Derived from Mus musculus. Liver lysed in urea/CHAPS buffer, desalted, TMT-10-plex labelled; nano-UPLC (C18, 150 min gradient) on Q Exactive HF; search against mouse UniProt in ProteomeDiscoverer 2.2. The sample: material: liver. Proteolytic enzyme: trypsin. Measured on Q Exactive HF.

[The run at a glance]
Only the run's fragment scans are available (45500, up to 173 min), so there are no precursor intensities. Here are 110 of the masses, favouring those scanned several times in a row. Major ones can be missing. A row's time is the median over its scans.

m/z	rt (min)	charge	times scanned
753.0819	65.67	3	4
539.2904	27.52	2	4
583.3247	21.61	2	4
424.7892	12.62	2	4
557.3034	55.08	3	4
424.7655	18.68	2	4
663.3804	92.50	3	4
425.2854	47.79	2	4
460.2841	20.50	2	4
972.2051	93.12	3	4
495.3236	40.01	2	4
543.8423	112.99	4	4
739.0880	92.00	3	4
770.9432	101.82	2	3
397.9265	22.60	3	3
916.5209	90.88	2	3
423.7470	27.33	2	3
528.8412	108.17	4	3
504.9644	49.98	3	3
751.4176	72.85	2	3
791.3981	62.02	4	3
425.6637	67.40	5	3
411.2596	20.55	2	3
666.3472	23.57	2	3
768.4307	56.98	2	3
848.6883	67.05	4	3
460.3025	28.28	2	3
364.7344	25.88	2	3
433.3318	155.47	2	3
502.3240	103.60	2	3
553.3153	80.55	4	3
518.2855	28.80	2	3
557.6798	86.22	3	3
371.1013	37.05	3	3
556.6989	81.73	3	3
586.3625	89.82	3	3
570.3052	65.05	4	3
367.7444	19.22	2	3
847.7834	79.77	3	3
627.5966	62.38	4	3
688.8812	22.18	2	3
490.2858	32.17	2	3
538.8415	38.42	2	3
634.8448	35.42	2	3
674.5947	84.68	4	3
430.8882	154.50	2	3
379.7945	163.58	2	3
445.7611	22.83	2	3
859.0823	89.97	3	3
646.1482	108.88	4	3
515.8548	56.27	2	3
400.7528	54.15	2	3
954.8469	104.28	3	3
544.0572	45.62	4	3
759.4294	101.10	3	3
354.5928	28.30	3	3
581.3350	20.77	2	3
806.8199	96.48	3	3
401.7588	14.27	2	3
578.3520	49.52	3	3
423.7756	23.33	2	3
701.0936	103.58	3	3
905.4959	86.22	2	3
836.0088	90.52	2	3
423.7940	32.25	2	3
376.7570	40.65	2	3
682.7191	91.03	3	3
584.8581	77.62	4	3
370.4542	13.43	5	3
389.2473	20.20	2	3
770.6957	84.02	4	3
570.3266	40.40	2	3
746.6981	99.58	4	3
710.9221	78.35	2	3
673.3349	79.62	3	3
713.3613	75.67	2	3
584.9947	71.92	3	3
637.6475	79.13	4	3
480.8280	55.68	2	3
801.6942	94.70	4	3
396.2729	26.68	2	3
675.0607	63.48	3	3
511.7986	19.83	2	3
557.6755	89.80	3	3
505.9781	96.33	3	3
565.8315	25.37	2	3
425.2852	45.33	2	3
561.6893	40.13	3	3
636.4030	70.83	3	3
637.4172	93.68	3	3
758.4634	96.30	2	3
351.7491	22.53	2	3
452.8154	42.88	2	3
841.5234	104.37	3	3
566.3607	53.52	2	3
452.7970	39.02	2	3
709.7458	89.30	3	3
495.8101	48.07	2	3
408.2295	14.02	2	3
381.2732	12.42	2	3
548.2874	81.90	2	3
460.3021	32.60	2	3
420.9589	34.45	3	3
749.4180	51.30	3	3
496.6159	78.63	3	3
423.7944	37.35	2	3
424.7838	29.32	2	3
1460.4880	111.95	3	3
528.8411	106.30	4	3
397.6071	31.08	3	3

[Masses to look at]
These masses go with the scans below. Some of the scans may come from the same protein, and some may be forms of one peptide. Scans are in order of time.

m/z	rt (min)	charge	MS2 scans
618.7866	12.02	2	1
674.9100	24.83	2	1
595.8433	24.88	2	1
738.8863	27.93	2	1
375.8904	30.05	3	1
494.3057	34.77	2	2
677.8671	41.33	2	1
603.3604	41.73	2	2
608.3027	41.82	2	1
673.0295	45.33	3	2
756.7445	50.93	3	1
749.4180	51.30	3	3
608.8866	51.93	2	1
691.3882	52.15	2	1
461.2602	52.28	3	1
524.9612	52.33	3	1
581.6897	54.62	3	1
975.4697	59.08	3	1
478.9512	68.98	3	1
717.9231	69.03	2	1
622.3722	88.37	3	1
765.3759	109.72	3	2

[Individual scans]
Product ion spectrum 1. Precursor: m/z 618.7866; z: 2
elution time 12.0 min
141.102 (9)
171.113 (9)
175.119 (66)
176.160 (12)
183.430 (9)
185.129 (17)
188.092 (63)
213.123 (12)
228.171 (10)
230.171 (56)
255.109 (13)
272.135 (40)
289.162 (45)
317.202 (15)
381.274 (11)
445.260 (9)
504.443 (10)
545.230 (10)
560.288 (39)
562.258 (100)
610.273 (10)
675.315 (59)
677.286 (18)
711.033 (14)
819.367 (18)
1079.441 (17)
Annotation: y1 = 175.119, cleaved tag = 230.171, y2-17 = 272.135, y2 = 289.162, b1 = 317.202, b2 = 445.260, y5-17 = 545.230, b3 = 560.288, y5 = 562.258, prec-17(2+) = 610.273, b4 = 675.315, y6 = 677.286, b6 = 819.367
Candidate: [TMT6plex]-SQDDSGENR
Reliability: very strong
From: RNA-binding protein 10 (Rbm10, Q99KG3)

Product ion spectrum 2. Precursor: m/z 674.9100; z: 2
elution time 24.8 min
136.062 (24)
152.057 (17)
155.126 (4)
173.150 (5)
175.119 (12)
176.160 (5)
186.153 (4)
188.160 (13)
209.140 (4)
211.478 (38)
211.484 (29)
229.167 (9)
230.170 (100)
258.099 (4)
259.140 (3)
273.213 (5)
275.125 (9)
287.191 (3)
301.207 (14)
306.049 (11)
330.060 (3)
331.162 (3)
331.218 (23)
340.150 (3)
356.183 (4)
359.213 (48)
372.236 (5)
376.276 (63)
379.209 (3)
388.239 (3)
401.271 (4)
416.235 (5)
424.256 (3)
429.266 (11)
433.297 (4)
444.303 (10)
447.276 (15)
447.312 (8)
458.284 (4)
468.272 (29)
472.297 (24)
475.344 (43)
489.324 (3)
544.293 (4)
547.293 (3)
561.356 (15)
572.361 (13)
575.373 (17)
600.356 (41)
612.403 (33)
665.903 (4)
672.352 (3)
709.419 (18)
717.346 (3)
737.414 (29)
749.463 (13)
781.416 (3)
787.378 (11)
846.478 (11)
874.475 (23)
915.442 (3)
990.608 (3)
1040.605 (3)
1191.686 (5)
Annotation: cleaved tag = 230.170, int HH = 275.125, a1 = 331.218, b1 = 359.213, y1 = 376.276, int LQH = 379.209, a2 = 444.303, b2 = 472.297, y2 = 475.344, a3 = 572.361, b3 = 600.356, y3 = 612.403, prec-18(2+) = 665.903, a4 = 709.419, b4 = 737.414, y4 = 749.463, a5 = 846.478, b5 = 874.475, y6 = 990.608
Candidate: [TMT6plex]-ELQHHVK[TMT6plex]
Reliability: very strong
From: Acyl-coenzyme A synthetase ACSM1, mitochondrial (Acsm1, Q91VA0)

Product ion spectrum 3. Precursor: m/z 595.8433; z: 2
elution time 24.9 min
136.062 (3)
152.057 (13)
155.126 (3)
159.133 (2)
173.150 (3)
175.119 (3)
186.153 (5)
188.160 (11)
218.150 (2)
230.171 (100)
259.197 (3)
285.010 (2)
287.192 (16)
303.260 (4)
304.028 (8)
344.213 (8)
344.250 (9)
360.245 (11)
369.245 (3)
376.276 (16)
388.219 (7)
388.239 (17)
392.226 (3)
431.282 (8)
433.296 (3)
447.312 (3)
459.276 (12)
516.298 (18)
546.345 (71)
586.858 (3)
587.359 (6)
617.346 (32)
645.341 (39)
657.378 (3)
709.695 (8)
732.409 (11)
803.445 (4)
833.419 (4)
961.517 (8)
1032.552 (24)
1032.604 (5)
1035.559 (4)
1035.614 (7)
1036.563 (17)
Annotation: cleaved tag = 230.171, a1 = 259.197, b1 = 287.192, a2 = 360.245, y1 = 376.276, b2 = 388.239, a3 = 431.282, y2 = 433.296, b3 = 459.276, b4 = 516.298, y3 = 546.345, a5 = 617.346, b5 = 645.341, y4-18 = 657.378, y5 = 732.409, y6 = 803.445
Candidate: [TMT6plex]-GTAGEP[Oxidation]GK[TMT6plex]
Reliability: strong
From: Collagen alpha-1(I) chain (Col1a1, P11087)

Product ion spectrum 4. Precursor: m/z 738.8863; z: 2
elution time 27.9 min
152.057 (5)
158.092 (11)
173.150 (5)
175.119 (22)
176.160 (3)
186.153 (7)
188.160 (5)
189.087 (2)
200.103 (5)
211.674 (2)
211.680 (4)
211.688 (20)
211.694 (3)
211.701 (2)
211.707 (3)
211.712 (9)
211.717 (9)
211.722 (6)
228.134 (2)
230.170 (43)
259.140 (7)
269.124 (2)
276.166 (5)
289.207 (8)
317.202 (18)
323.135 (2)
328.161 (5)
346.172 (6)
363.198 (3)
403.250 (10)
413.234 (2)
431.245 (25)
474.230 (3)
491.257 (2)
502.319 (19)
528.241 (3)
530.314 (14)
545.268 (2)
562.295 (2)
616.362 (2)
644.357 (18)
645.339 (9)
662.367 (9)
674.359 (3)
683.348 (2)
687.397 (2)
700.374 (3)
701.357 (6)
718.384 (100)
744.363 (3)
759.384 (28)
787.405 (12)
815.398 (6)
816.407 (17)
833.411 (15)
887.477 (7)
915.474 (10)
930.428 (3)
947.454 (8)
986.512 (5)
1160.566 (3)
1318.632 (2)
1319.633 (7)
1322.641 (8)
Annotation: y1-17 = 158.092, y1 = 175.119, int ST = 189.087, int AQ = 200.103, int GVA = 228.134, cleaved tag = 230.170, y2-17 = 259.140, y2 = 276.166, a1 = 289.207, b1 = 317.202, int NVN = 328.161, y3-17 = 346.172, y3 = 363.198, a2 = 403.250, b2-18 = 413.234, b2 = 431.245, y9(2+) = 474.230, y4 = 491.257, a3 = 502.319, b3 = 530.314, y5-17 = 545.268, y5 = 562.295, a4 = 616.362, b4 = 644.357, y7-18 = 700.374, y7-17 = 701.357, y7 = 718.384, b5 = 759.384, y8-18 = 815.398, b6 = 816.407, y8 = 833.411, a7 = 887.477, b7 = 915.474, y9-17 = 930.428, y9 = 947.454, b8 = 986.512, y11 = 1160.566
Candidate: [TMT6plex]-SNVNDGVAQSTR
Reliability: very strong
From: Triosephosphate isomerase (Tpi1, P17751)

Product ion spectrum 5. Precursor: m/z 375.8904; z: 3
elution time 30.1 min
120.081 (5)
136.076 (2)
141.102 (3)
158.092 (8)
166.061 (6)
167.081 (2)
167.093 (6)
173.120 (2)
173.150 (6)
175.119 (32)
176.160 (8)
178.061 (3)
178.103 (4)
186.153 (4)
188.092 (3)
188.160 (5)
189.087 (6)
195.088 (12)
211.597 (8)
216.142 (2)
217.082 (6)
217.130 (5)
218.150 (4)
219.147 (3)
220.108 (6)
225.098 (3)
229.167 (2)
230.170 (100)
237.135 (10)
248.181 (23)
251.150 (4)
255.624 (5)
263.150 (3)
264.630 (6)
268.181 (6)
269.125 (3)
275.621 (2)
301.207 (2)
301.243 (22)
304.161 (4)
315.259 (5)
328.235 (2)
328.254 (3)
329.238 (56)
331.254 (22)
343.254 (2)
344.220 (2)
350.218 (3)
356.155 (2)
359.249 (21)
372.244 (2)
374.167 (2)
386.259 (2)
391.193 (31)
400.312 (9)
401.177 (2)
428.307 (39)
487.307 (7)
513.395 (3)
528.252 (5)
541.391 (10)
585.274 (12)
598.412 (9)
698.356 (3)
Annotation: y1-17 = 158.092, int GH-28 = 167.093, y1 = 175.119, int SE-28 = 189.087, int GH = 195.088, int SE = 217.082, int HS = 225.098, cleaved tag = 230.170, y4-18(2+) = 255.624, y4(2+) = 264.630, a1 = 301.243, y2 = 304.161, b1 = 329.238, y3-17 = 374.167, y3 = 391.193, a2 = 400.312, b2 = 428.307, a3 = 513.395, y4 = 528.252, b3 = 541.391, y5 = 585.274, b4 = 598.412, y6 = 698.356
Candidate: [TMT6plex]-VVLGHSER
Reliability: very strong
From: Triosephosphate isomerase (Tpi1, P17751)

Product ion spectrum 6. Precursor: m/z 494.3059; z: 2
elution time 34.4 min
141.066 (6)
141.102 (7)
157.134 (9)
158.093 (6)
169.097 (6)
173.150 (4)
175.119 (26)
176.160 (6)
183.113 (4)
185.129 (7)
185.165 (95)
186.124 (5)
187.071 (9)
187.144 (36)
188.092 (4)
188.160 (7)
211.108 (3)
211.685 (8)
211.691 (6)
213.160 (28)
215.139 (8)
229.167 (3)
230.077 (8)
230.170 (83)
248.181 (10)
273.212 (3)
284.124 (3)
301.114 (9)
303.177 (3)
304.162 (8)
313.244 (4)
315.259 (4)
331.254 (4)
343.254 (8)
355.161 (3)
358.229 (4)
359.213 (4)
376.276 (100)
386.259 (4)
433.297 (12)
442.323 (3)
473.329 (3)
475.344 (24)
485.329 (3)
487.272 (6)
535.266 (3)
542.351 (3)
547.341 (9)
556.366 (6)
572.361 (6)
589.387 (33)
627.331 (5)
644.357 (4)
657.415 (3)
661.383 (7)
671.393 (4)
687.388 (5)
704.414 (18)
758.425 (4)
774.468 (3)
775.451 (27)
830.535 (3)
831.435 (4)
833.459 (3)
Annotation: int IA-28 = 157.134, int IA = 185.129, a2 = 185.165, int AD = 187.071, b2 = 213.160, int DN = 230.077, cleaved tag = 230.170, int ADN = 301.114, y1 = 376.276, y2 = 475.344, y3-17 = 572.361, y3 = 589.387, y4-17 = 687.388, y4 = 704.414, y5-17 = 758.425, y5 = 775.451
Candidate: VIADNVK[TMT6plex]
Reliability: very strong
From: Triosephosphate isomerase (Tpi1, P17751)

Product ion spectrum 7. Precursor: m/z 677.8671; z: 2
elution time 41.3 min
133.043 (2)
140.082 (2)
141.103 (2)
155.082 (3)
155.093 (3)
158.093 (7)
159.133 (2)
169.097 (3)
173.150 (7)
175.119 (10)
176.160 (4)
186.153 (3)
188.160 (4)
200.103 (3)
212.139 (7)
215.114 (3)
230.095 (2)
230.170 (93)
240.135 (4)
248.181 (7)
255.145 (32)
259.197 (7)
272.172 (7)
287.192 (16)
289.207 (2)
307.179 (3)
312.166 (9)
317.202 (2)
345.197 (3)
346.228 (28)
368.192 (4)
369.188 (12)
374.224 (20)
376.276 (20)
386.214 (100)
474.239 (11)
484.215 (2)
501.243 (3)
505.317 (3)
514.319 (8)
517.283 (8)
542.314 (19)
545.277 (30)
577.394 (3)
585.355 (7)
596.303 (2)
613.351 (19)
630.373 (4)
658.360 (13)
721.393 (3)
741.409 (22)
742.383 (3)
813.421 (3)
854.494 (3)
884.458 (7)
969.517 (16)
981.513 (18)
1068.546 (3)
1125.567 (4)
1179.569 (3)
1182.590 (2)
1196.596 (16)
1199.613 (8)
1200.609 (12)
Annotation: int PA-28 = 141.103, int GP = 155.082, y1-17 = 158.093, int PA = 169.097, y1 = 175.119, int AQ = 200.103, cleaved tag = 230.170, int PAA = 240.135, y2-17 = 255.145, a1 = 259.197, y2 = 272.172, b1 = 287.192, y3-17 = 312.166, a2 = 346.228, int PAAQ = 368.192, y4-17 = 369.188, b2 = 374.224, y4 = 386.214, y5-17 = 484.215, y5 = 501.243, a4 = 514.319, b4 = 542.314, a5 = 585.355, int PAAQLD = 596.303, b5 = 613.351, b6 = 741.409, y7 = 742.383, y8 = 813.421, b7 = 854.494, y9 = 884.458, b8 = 969.517, y10 = 981.513, y11 = 1068.546
Candidate: [TMT6plex]-GSPAAQLDGGPR
Reliability: very strong
From: Peroxisomal biogenesis factor 39 (Pex39, Q9D727)

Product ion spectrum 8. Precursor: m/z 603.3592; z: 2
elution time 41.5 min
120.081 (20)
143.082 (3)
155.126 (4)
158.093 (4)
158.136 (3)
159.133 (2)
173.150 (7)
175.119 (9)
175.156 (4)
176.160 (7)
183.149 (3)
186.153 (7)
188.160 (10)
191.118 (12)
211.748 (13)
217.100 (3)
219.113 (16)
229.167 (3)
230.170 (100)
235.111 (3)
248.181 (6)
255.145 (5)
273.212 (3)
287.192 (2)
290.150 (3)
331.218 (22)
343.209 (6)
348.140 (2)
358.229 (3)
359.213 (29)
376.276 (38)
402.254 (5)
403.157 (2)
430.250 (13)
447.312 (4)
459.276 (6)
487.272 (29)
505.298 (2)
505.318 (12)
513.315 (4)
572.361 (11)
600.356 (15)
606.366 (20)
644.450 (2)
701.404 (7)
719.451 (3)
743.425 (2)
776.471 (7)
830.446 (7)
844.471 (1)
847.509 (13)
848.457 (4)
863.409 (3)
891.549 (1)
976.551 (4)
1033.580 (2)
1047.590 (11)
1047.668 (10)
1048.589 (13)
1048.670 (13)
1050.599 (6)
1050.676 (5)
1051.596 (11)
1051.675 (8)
Annotation: cleaved tag = 230.170, a1 = 331.218, b1 = 359.213, y1 = 376.276, a2 = 402.254, b2 = 430.250, a3 = 459.276, b3 = 487.272, y2 = 505.318, a4 = 572.361, b4 = 600.356, y3 = 606.366, b5 = 701.404, y4 = 719.451, y5 = 776.471, b6 = 830.446, y6 = 847.509
Candidate: [TMT6plex]-EAGITEK[TMT6plex]
Reliability: very strong
From: Triosephosphate isomerase (Tpi1, P17751)

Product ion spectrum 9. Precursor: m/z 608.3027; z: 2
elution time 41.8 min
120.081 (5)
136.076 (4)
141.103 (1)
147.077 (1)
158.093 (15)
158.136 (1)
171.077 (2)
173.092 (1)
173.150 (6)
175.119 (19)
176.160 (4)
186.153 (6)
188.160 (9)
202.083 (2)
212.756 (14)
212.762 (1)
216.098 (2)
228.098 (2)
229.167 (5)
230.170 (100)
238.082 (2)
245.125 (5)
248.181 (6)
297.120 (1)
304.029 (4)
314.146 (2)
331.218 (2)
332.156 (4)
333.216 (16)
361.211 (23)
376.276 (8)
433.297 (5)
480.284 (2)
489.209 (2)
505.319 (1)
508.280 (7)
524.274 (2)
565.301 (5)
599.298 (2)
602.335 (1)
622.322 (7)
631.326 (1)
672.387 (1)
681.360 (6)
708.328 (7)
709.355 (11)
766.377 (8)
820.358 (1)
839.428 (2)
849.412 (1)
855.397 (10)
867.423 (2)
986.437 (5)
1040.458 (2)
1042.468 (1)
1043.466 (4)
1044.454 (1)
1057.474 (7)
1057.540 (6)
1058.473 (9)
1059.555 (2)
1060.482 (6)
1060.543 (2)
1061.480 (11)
Annotation: imm F = 120.081, y1-17 = 158.093, y1 = 175.119, int GGS = 202.083, cleaved tag = 230.170, y2-17 = 245.125, y3-17 = 332.156, a1 = 333.216, b1 = 361.211, a2 = 480.284, b2 = 508.280, b3 = 565.301, prec-18(2+) = 599.298, b4 = 622.322, a5 = 681.360, y8 = 708.328, b5 = 709.355, b6 = 766.377, a7 = 839.428, b7-18 = 849.412, y9 = 855.397, b7 = 867.423
Candidate: [TMT6plex]-MFGGSGTSSR
Reliability: very strong
From: Vimentin (Vim, P20152)

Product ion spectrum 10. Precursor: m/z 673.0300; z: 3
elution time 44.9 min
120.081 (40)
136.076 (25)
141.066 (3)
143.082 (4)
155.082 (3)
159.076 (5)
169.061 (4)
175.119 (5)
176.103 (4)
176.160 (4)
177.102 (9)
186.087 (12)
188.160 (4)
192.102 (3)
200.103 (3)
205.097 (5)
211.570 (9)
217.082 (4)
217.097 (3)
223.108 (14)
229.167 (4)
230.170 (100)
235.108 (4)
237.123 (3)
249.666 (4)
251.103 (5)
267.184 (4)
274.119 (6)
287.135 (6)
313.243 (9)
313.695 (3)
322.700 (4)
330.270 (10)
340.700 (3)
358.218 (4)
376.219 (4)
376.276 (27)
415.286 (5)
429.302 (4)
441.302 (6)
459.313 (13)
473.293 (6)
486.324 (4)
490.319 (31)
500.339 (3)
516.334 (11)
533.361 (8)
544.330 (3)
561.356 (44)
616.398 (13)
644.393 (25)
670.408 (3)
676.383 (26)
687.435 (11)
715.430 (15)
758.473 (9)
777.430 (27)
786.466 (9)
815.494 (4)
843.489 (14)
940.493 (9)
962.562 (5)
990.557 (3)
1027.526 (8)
Annotation: imm F = 120.081, imm Y = 136.076, int TG-18 = 141.066, int AA = 143.082, int TG = 159.076, int GF-28 = 177.102, int GQ = 186.087, int QA = 200.103, int GF = 205.097, int TD = 217.082, int FS-18 = 217.097, int SY-28 = 223.108, cleaved tag = 230.170, int FS = 235.108, b3-18(2+) = 249.666, int SY = 251.103, int TGQ = 287.135, b4-18(2+) = 313.695, b4(2+) = 322.700, a1 = 330.270, b5(2+) = 358.218, y1 = 376.276, b2-18 = 441.302, b2 = 459.313, y2-17 = 473.293, y2 = 490.319, b3 = 516.334, y3-17 = 544.330, y3 = 561.356, a4 = 616.398, b4 = 644.393, y4 = 676.383, a5 = 687.435, b5 = 715.430, a6 = 758.473, y5 = 777.430, b6 = 786.466, a7 = 815.494, b7 = 843.489, y6 = 940.493, a8 = 962.562, b8 = 990.557, y7 = 1027.526
Candidate: K[TMT6plex]TGQAAGFSYTDANK[TMT6plex]
Reliability: strong
From: Cytochrome c, somatic (Cycs, P62897)

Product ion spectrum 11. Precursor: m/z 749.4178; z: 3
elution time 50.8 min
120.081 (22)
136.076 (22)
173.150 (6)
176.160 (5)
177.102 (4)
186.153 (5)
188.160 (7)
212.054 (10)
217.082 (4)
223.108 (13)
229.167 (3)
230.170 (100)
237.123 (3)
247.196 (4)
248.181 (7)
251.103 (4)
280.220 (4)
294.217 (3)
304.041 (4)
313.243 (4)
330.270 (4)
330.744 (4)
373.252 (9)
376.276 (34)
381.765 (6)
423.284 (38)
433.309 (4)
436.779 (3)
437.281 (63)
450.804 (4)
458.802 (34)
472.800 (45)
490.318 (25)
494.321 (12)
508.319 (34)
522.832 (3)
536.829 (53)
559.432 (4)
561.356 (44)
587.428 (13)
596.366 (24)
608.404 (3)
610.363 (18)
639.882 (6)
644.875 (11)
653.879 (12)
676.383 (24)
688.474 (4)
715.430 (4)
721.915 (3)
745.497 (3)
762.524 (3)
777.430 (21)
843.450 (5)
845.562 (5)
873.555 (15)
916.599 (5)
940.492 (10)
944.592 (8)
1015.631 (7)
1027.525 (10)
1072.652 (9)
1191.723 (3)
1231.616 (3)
Relative to scan 10, the neutral mass is about 229.16 Da heavier. Recurring here: scan 10's y1, y2, y3, y4, y5, y6 and y7. Shifted by that mass, divided by the ion's charge: scan 10's b2 to 688.474, b3 to 745.497, b4 to 873.555, b4(2+) to 437.281, b5 to 944.592.
Annotation: imm F = 120.081, imm Y = 136.076, int TD = 217.082, int SY-28 = 223.108, cleaved tag = 230.170, int SY = 251.103, b1(2+) = 294.217, b3(2+) = 373.252, y1 = 376.276, b4(2+) = 437.281, b5(2+) = 472.800, y2 = 490.318, b6(2+) = 508.319, b7(2+) = 536.829, a1 = 559.432, y3 = 561.356, b1 = 587.428, b8(2+) = 610.363, b9-18(2+) = 644.875, b9(2+) = 653.879, y4 = 676.383, b2 = 688.474, b3 = 745.497, y5 = 777.430, b12(2+) = 843.450, a4 = 845.562, b4 = 873.555, a5 = 916.599, y6 = 940.492, b5 = 944.592, b6 = 1015.631, y7 = 1027.525, b7 = 1072.652, y9 = 1231.616
Candidate: [TMT6plex]-K[TMT6plex]TGQAAGFSYTDANK[TMT6plex]
Reliability: very strong
From: Cytochrome c, somatic (Cycs, P62897)

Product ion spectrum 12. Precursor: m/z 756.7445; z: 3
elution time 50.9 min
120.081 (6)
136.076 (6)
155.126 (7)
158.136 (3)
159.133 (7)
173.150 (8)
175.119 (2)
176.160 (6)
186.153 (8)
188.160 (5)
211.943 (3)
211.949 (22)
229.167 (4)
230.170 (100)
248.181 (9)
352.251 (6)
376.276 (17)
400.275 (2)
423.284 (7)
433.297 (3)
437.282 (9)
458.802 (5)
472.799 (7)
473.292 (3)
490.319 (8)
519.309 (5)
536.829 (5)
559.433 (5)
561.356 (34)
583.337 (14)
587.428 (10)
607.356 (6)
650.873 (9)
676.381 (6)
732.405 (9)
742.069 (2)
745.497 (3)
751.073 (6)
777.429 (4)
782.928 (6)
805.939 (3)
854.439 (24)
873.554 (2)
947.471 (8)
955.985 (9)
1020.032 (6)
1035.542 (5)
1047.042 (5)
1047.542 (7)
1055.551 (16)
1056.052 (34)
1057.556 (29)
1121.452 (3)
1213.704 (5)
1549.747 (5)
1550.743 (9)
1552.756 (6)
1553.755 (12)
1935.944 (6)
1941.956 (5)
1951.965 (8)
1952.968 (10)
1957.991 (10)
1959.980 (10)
Against scan 11, this peptide measures about 21.98 Da heavier. Shared peaks include that scan's b3, b4, b4(2+), b5(2+), b7(2+), y1, y2 and y3. Shifted by that mass, divided by the ion's charge: that scan's b12(2+) to 854.439.
Annotation: imm F = 120.081, imm Y = 136.076, cleaved tag = 230.170, y1 = 376.276, b4(2+) = 437.282, b5(2+) = 472.799, y2-17 = 473.292, y2 = 490.319, b7(2+) = 536.829, a1 = 559.433, y3 = 561.356, b1 = 587.428, b3 = 745.497, prec-17(3+) = 751.073, b11-17(2+) = 777.429, b12(2+) = 854.439, b4 = 873.554
Candidate: [TMT6plex]-K[TMT6plex]TGQAAGFSYTDANK[TMT6plex] and a sodium ion in place of a proton (+21.982 Da), position not fixed by the fragments
Reliability: strong
From: Cytochrome c, somatic (Cycs, P62897)

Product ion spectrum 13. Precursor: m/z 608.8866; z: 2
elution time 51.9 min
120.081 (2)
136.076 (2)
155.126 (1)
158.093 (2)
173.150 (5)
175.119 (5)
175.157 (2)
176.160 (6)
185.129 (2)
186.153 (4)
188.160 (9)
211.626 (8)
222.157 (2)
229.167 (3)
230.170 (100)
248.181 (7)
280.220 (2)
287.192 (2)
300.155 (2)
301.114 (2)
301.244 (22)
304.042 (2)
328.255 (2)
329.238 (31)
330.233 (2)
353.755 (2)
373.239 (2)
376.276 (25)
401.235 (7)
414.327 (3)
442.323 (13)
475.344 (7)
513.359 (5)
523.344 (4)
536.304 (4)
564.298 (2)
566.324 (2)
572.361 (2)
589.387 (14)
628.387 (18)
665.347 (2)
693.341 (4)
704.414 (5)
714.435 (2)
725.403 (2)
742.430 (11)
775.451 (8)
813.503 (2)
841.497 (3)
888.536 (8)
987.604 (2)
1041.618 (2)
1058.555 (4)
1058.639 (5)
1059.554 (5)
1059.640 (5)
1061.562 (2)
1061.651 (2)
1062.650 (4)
Against scan 6, this peptide measures about 229.16 Da heavier. The peaks in common include scan 6's y1, y2, y3, y4 and y5. Moved by the same mass: scan 6's b2 to 442.323.
Annotation: int IA = 185.129, cleaved tag = 230.170, int IAD = 300.155, int ADN = 301.114, a1 = 301.244, b1 = 329.238, y1 = 376.276, a2 = 414.327, b2 = 442.323, y2 = 475.344, b3 = 513.359, y3-17 = 572.361, y3 = 589.387, b4 = 628.387, y4 = 704.414, a5 = 714.435, b5-17 = 725.403, b5 = 742.430, y5 = 775.451, a6 = 813.503, b6 = 841.497, y6 = 888.536
Candidate: [TMT6plex]-VIADNVK[TMT6plex]
Reliability: very strong
From: Triosephosphate isomerase (Tpi1, P17751)

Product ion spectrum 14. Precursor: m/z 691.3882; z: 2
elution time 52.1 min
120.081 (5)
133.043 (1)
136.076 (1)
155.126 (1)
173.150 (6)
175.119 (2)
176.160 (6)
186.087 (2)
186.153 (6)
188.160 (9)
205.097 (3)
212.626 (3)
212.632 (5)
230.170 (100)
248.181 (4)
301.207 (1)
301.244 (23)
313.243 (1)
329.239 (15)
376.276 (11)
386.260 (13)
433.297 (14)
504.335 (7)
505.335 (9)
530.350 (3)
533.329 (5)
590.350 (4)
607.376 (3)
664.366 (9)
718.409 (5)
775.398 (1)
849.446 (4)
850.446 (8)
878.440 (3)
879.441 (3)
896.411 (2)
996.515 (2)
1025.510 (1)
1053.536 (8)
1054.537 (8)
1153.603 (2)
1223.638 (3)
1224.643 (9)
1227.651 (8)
Annotation: imm F = 120.081, imm C(cam) = 133.043, int GQ = 186.087, int GF = 205.097, cleaved tag = 230.170, a1 = 301.244, b1 = 329.239, y1 = 376.276, b2 = 386.260, y2 = 433.297, y3 = 504.335, a3 = 505.335, b3 = 533.329, b4 = 590.350, y4 = 664.366, b5 = 718.409, y5-17 = 775.398, y6 = 849.446, a6 = 850.446, b6 = 878.440, y7 = 996.515, y8 = 1053.536, y8 13C = 1054.537
Candidate: [TMT6plex]-VGFGQC[Carbamidomethyl]AGK[TMT6plex]
Reliability: very strong
From: Fumarylacetoacetase (Fah, P35505)

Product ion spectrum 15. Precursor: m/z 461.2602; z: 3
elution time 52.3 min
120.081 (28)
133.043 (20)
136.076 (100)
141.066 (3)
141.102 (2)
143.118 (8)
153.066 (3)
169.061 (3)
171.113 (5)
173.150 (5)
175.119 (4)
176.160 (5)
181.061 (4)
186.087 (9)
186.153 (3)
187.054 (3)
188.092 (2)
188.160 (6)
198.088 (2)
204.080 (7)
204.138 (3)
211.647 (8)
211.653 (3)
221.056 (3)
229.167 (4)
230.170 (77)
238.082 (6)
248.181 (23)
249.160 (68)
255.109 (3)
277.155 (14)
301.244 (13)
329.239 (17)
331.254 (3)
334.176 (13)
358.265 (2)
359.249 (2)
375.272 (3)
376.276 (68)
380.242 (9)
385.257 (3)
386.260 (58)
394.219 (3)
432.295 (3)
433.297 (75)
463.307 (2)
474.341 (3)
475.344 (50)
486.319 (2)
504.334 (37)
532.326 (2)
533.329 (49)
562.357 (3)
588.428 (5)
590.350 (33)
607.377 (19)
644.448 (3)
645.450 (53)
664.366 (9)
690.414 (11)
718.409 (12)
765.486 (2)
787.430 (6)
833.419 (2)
The same neutral mass as scan 14, at another charge and at about the same time. The peaks in common include that scan's b2, b3, b4, b5, y1, y2, y3 and y4.
Annotation: imm F = 120.081, imm C(cam) = 133.043, int GQ = 186.087, cleaved tag = 230.170, a1 = 301.244, b1 = 329.239, a2 = 358.265, y1-17 = 359.249, y1 = 376.276, b2 = 386.260, y2 = 433.297, y3 = 504.334, b3 = 533.329, a4 = 562.357, b4 = 590.350, y4 = 664.366, a5 = 690.414, b5 = 718.409
Candidate: [TMT6plex]-VGFGQC[Carbamidomethyl]AGK[TMT6plex]
Reliability: very strong
From: Fumarylacetoacetase (Fah, P35505)

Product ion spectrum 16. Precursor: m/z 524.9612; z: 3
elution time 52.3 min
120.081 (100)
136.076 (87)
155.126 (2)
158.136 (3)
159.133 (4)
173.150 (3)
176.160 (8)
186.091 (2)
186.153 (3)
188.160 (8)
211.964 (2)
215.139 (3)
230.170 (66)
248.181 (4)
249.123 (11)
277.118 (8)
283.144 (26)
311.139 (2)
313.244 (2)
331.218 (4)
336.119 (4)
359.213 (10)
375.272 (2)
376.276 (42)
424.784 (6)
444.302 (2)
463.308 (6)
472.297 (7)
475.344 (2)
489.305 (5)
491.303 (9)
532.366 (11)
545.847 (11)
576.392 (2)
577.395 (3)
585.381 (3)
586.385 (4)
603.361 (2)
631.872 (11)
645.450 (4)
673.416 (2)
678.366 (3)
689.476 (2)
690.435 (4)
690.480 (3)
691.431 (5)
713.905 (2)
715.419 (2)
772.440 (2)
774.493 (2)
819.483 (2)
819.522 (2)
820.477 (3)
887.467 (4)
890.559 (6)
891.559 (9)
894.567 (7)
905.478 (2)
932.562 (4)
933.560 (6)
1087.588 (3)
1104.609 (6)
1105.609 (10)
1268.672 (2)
Annotation: no assignments
Candidate: unidentified

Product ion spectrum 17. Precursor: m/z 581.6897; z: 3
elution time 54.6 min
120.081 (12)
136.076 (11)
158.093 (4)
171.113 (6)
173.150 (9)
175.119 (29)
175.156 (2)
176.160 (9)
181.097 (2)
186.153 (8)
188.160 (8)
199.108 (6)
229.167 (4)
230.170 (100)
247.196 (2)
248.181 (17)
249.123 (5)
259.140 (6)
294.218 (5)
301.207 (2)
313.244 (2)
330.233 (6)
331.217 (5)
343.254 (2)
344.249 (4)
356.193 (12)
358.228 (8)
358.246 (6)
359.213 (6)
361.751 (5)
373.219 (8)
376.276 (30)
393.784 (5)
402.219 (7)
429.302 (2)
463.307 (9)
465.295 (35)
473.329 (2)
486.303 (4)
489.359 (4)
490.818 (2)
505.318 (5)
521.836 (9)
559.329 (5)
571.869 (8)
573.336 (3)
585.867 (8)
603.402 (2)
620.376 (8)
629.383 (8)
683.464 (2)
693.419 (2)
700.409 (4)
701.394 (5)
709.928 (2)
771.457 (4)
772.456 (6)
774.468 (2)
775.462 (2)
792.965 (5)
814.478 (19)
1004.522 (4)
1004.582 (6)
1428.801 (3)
Annotation: y1-17 = 158.093, y1 = 175.119, cleaved tag = 230.170, y2-17 = 259.140, a1 = 330.233, y3-17 = 356.193, b1 = 358.228, b2(2+) = 358.246, y3 = 373.219, b4(2+) = 465.295, y4 = 486.303, b5(2+) = 521.836, y5 = 573.336, b6(2+) = 585.867, b7-18(2+) = 620.376, b7(2+) = 629.383, y10(2+) = 693.419, y6 = 701.394, y7 = 814.478
Candidate: [TMT6plex]-QK[TMT6plex]VDLQSLPTR
Reliability: very strong
From: Protein dpy-30 homolog (Dpy30, Q99LT0)

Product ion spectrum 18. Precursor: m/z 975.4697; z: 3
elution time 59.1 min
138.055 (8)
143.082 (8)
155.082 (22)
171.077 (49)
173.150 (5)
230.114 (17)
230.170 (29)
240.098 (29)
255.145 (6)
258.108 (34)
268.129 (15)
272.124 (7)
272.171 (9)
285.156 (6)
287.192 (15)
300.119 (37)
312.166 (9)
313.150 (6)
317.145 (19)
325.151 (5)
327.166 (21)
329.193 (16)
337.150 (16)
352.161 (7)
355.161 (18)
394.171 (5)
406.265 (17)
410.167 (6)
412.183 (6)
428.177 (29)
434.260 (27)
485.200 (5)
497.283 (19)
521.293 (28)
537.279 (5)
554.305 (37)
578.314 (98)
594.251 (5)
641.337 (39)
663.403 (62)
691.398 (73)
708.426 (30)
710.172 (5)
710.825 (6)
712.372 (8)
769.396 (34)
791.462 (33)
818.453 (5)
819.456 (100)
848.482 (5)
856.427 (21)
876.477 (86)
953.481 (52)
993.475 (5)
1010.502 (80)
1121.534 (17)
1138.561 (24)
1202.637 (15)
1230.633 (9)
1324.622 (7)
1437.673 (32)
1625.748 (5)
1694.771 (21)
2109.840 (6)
Annotation: int P[Oxidation]G-28 = 143.082, int GP = 155.082, int P[Oxidation]G = 171.077, int EQ-28 = 230.114, cleaved tag = 230.170, int EQ-18 = 240.098, y2-17 = 255.145, int EQ = 258.108, int GPP[Oxidation] = 268.129, y2 = 272.171, b1 = 287.192, int P[Oxidation]GE = 300.119, y3-17 = 312.166, int PSGA = 313.150, int GPP[Oxidation]G = 325.151, y3 = 329.193, int PP[Oxidation]GS = 355.161, a2 = 406.265, int EQGP = 412.183, int P[Oxidation]GEQ = 428.177, b2 = 434.260, int P[Oxidation]GEQG = 485.200, y5 = 497.283, b3 = 521.293, y6-17 = 537.279, y6 = 554.305, b4 = 578.314, y7 = 641.337, a5 = 663.403, b5 = 691.398, y16-17(2+) = 710.825, y8 = 712.372, y9 = 769.396, a6 = 791.462, b6 = 819.456, a7 = 848.482, y10 = 856.427, b7 = 876.477, y11 = 953.481, y12-17 = 993.475, y12 = 1010.502, y13-17 = 1121.534, y13 = 1138.561, a11 = 1202.637, b11 = 1230.633, y15 = 1324.622, y16 = 1437.673, y19 = 1694.771
Candidate: [TMT6plex]-GFSGLQGPP[Oxidation]GSP[Oxidation]GSP[Oxidation]GEQGPSGASGPAGPR
Reliability: moderate
From: Collagen alpha-1(I) chain (Col1a1, P11087), if the peptide is right

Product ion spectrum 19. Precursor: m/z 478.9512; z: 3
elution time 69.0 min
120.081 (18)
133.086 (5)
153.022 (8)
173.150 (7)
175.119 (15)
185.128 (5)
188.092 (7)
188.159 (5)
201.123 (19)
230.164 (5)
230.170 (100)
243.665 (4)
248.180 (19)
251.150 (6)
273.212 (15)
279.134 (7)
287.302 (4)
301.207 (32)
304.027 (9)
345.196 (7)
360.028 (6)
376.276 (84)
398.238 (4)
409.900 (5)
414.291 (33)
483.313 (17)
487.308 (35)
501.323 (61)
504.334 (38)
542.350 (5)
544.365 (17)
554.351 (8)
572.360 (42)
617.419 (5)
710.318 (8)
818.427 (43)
Annotation: int LS = 201.123, cleaved tag = 230.170, a1 = 273.212, b1 = 301.207, y1 = 376.276, b2 = 414.291, b3-18 = 483.313, y2-17 = 487.308, b3 = 501.323, y2 = 504.334, a4 = 544.365, b4-18 = 554.351, b4 = 572.360, y3 = 617.419, b6 = 818.427
Candidate: [TMT6plex]-ALSAMDLQK[TMT6plex]
Reliability: very strong
From: Charged multivesicular body protein 1a (Chmp1a, Q921W0)

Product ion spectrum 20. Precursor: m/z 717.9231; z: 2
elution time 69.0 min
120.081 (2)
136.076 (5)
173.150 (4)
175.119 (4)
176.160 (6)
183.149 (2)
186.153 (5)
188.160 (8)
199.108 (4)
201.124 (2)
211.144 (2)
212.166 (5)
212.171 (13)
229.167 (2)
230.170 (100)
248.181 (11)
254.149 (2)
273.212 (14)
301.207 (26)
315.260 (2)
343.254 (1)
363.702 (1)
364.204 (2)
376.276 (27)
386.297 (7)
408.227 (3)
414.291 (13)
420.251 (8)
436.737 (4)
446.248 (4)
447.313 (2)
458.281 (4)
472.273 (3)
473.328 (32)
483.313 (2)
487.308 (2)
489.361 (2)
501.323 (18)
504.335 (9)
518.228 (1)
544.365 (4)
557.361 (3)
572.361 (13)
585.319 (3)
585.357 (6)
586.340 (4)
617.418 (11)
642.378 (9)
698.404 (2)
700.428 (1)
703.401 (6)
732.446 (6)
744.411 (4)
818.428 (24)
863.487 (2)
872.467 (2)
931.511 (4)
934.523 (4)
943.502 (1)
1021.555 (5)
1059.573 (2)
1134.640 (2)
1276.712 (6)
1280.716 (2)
The same neutral mass as scan 19, at another charge and at about the same time. The peaks in common include scan 19's b1, b2, b3, b4, b6, y1, y2 and y3.
Annotation: int LS = 201.124, cleaved tag = 230.170, a1 = 273.212, b1 = 301.207, y1 = 376.276, a2 = 386.297, b2 = 414.291, a3 = 473.328, b3-18 = 483.313, y2-17 = 487.308, b3 = 501.323, y2 = 504.335, a4 = 544.365, b4 = 572.361, y3 = 617.418, b5 = 703.401, y4 = 732.446, b6 = 818.428, y5 = 863.487, b7 = 931.511, y6 = 934.523, y7 = 1021.555, b8 = 1059.573, y8 = 1134.640
Candidate: [TMT6plex]-ALSAMDLQK[TMT6plex]
Reliability: very strong
From: Charged multivesicular body protein 1a (Chmp1a, Q921W0)

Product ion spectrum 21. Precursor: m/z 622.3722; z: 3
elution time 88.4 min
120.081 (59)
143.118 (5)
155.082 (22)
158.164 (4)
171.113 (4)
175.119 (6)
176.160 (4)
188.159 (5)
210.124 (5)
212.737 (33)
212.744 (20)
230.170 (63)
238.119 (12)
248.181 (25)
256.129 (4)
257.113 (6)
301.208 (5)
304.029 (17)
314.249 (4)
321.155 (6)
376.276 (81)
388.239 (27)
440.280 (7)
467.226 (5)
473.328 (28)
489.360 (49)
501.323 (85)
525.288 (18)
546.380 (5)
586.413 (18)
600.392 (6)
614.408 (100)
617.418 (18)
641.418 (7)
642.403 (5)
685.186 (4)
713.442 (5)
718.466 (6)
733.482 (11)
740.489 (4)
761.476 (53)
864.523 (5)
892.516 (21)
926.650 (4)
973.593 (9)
Annotation: imm F = 120.081, int GI-28 = 143.118, int PG = 155.082, int GI = 171.113, cleaved tag = 230.170, int PGT-18 = 238.119, int PGT = 256.129, y1 = 376.276, b2 = 388.239, a3 = 473.328, y2 = 489.360, b3 = 501.323, a4 = 586.413, y3-17 = 600.392, b4 = 614.408, y3 = 617.418, y4 = 718.466, a5 = 733.482, b5 = 761.476, a6 = 864.523, b6 = 892.516, y7 = 973.593
Candidate: [TMT6plex]-TGIIFMPGTTQLK[TMT6plex]
Reliability: very strong
From: Acyl-coenzyme A synthetase ACSM1, mitochondrial (Acsm1, Q91VA0)

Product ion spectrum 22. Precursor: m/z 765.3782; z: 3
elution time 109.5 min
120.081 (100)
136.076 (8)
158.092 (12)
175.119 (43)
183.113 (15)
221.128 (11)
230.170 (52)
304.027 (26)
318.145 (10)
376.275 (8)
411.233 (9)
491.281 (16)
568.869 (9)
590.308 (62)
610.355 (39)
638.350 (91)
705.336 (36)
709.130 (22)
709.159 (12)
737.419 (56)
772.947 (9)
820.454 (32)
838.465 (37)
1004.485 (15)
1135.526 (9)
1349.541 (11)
Annotation: no assignments
Candidate: no reliable match

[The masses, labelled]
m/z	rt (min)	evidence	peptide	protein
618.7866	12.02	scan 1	[TMT6plex]-SQDDSGENR	Rbm10
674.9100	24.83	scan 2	[TMT6plex]-ELQHHVK[TMT6plex]	Acsm1
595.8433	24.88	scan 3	[TMT6plex]-GTAGEP[Oxidation]GK[TMT6plex]	Col1a1
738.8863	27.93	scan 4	[TMT6plex]-SNVNDGVAQSTR	Tpi1
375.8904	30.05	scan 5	[TMT6plex]-VVLGHSER	Tpi1
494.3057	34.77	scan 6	VIADNVK[TMT6plex]	Tpi1
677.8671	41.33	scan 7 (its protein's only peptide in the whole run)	[TMT6plex]-GSPAAQLDGGPR	Pex39 (rests on one peptide)
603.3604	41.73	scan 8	[TMT6plex]-EAGITEK[TMT6plex]	Tpi1
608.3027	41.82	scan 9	[TMT6plex]-MFGGSGTSSR	Vim
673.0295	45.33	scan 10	K[TMT6plex]TGQAAGFSYTDANK[TMT6plex]	Cycs
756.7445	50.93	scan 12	[TMT6plex]-K[TMT6plex]TGQAAGFSYTDANK[TMT6plex] plus a sodium ion in place of a proton (+21.982 Da), site not determined	Cycs
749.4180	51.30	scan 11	[TMT6plex]-K[TMT6plex]TGQAAGFSYTDANK[TMT6plex]	Cycs
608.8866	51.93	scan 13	[TMT6plex]-VIADNVK[TMT6plex]	Tpi1
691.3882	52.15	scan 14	[TMT6plex]-VGFGQC[Carbamidomethyl]AGK[TMT6plex]	Fah
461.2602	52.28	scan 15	[TMT6plex]-VGFGQC[Carbamidomethyl]AGK[TMT6plex]	Fah
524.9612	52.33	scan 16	unknown	-
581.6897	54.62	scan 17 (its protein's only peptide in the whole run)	[TMT6plex]-QK[TMT6plex]VDLQSLPTR	Dpy30 (rests on one peptide)
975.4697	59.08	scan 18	[TMT6plex]-GFSGLQGPP[Oxidation]GSP[Oxidation]GSP[Oxidation]GEQGPSGASGPAGPR (uncertain)	Col1a1, if the peptide is right
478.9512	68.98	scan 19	[TMT6plex]-ALSAMDLQK[TMT6plex]	Chmp1a
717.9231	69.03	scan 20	[TMT6plex]-ALSAMDLQK[TMT6plex]	Chmp1a
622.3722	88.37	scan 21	[TMT6plex]-TGIIFMPGTTQLK[TMT6plex]	Acsm1
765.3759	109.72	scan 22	unknown	-

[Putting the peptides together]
- Scans 2 and 21: 2 peptides of Acyl-coenzyme A synthetase ACSM1, mitochondrial (Acsm1, Q91VA0). These scans cover residues 130-142 and 528-534 of its 573 residues.
- Scans 4, 5, 6, 8 and 13: 4 peptides of Triosephosphate isomerase (Tpi1, P17751). These scans cover residues 92-99, 136-142, 150-156 and 195-206 of its 249 residues.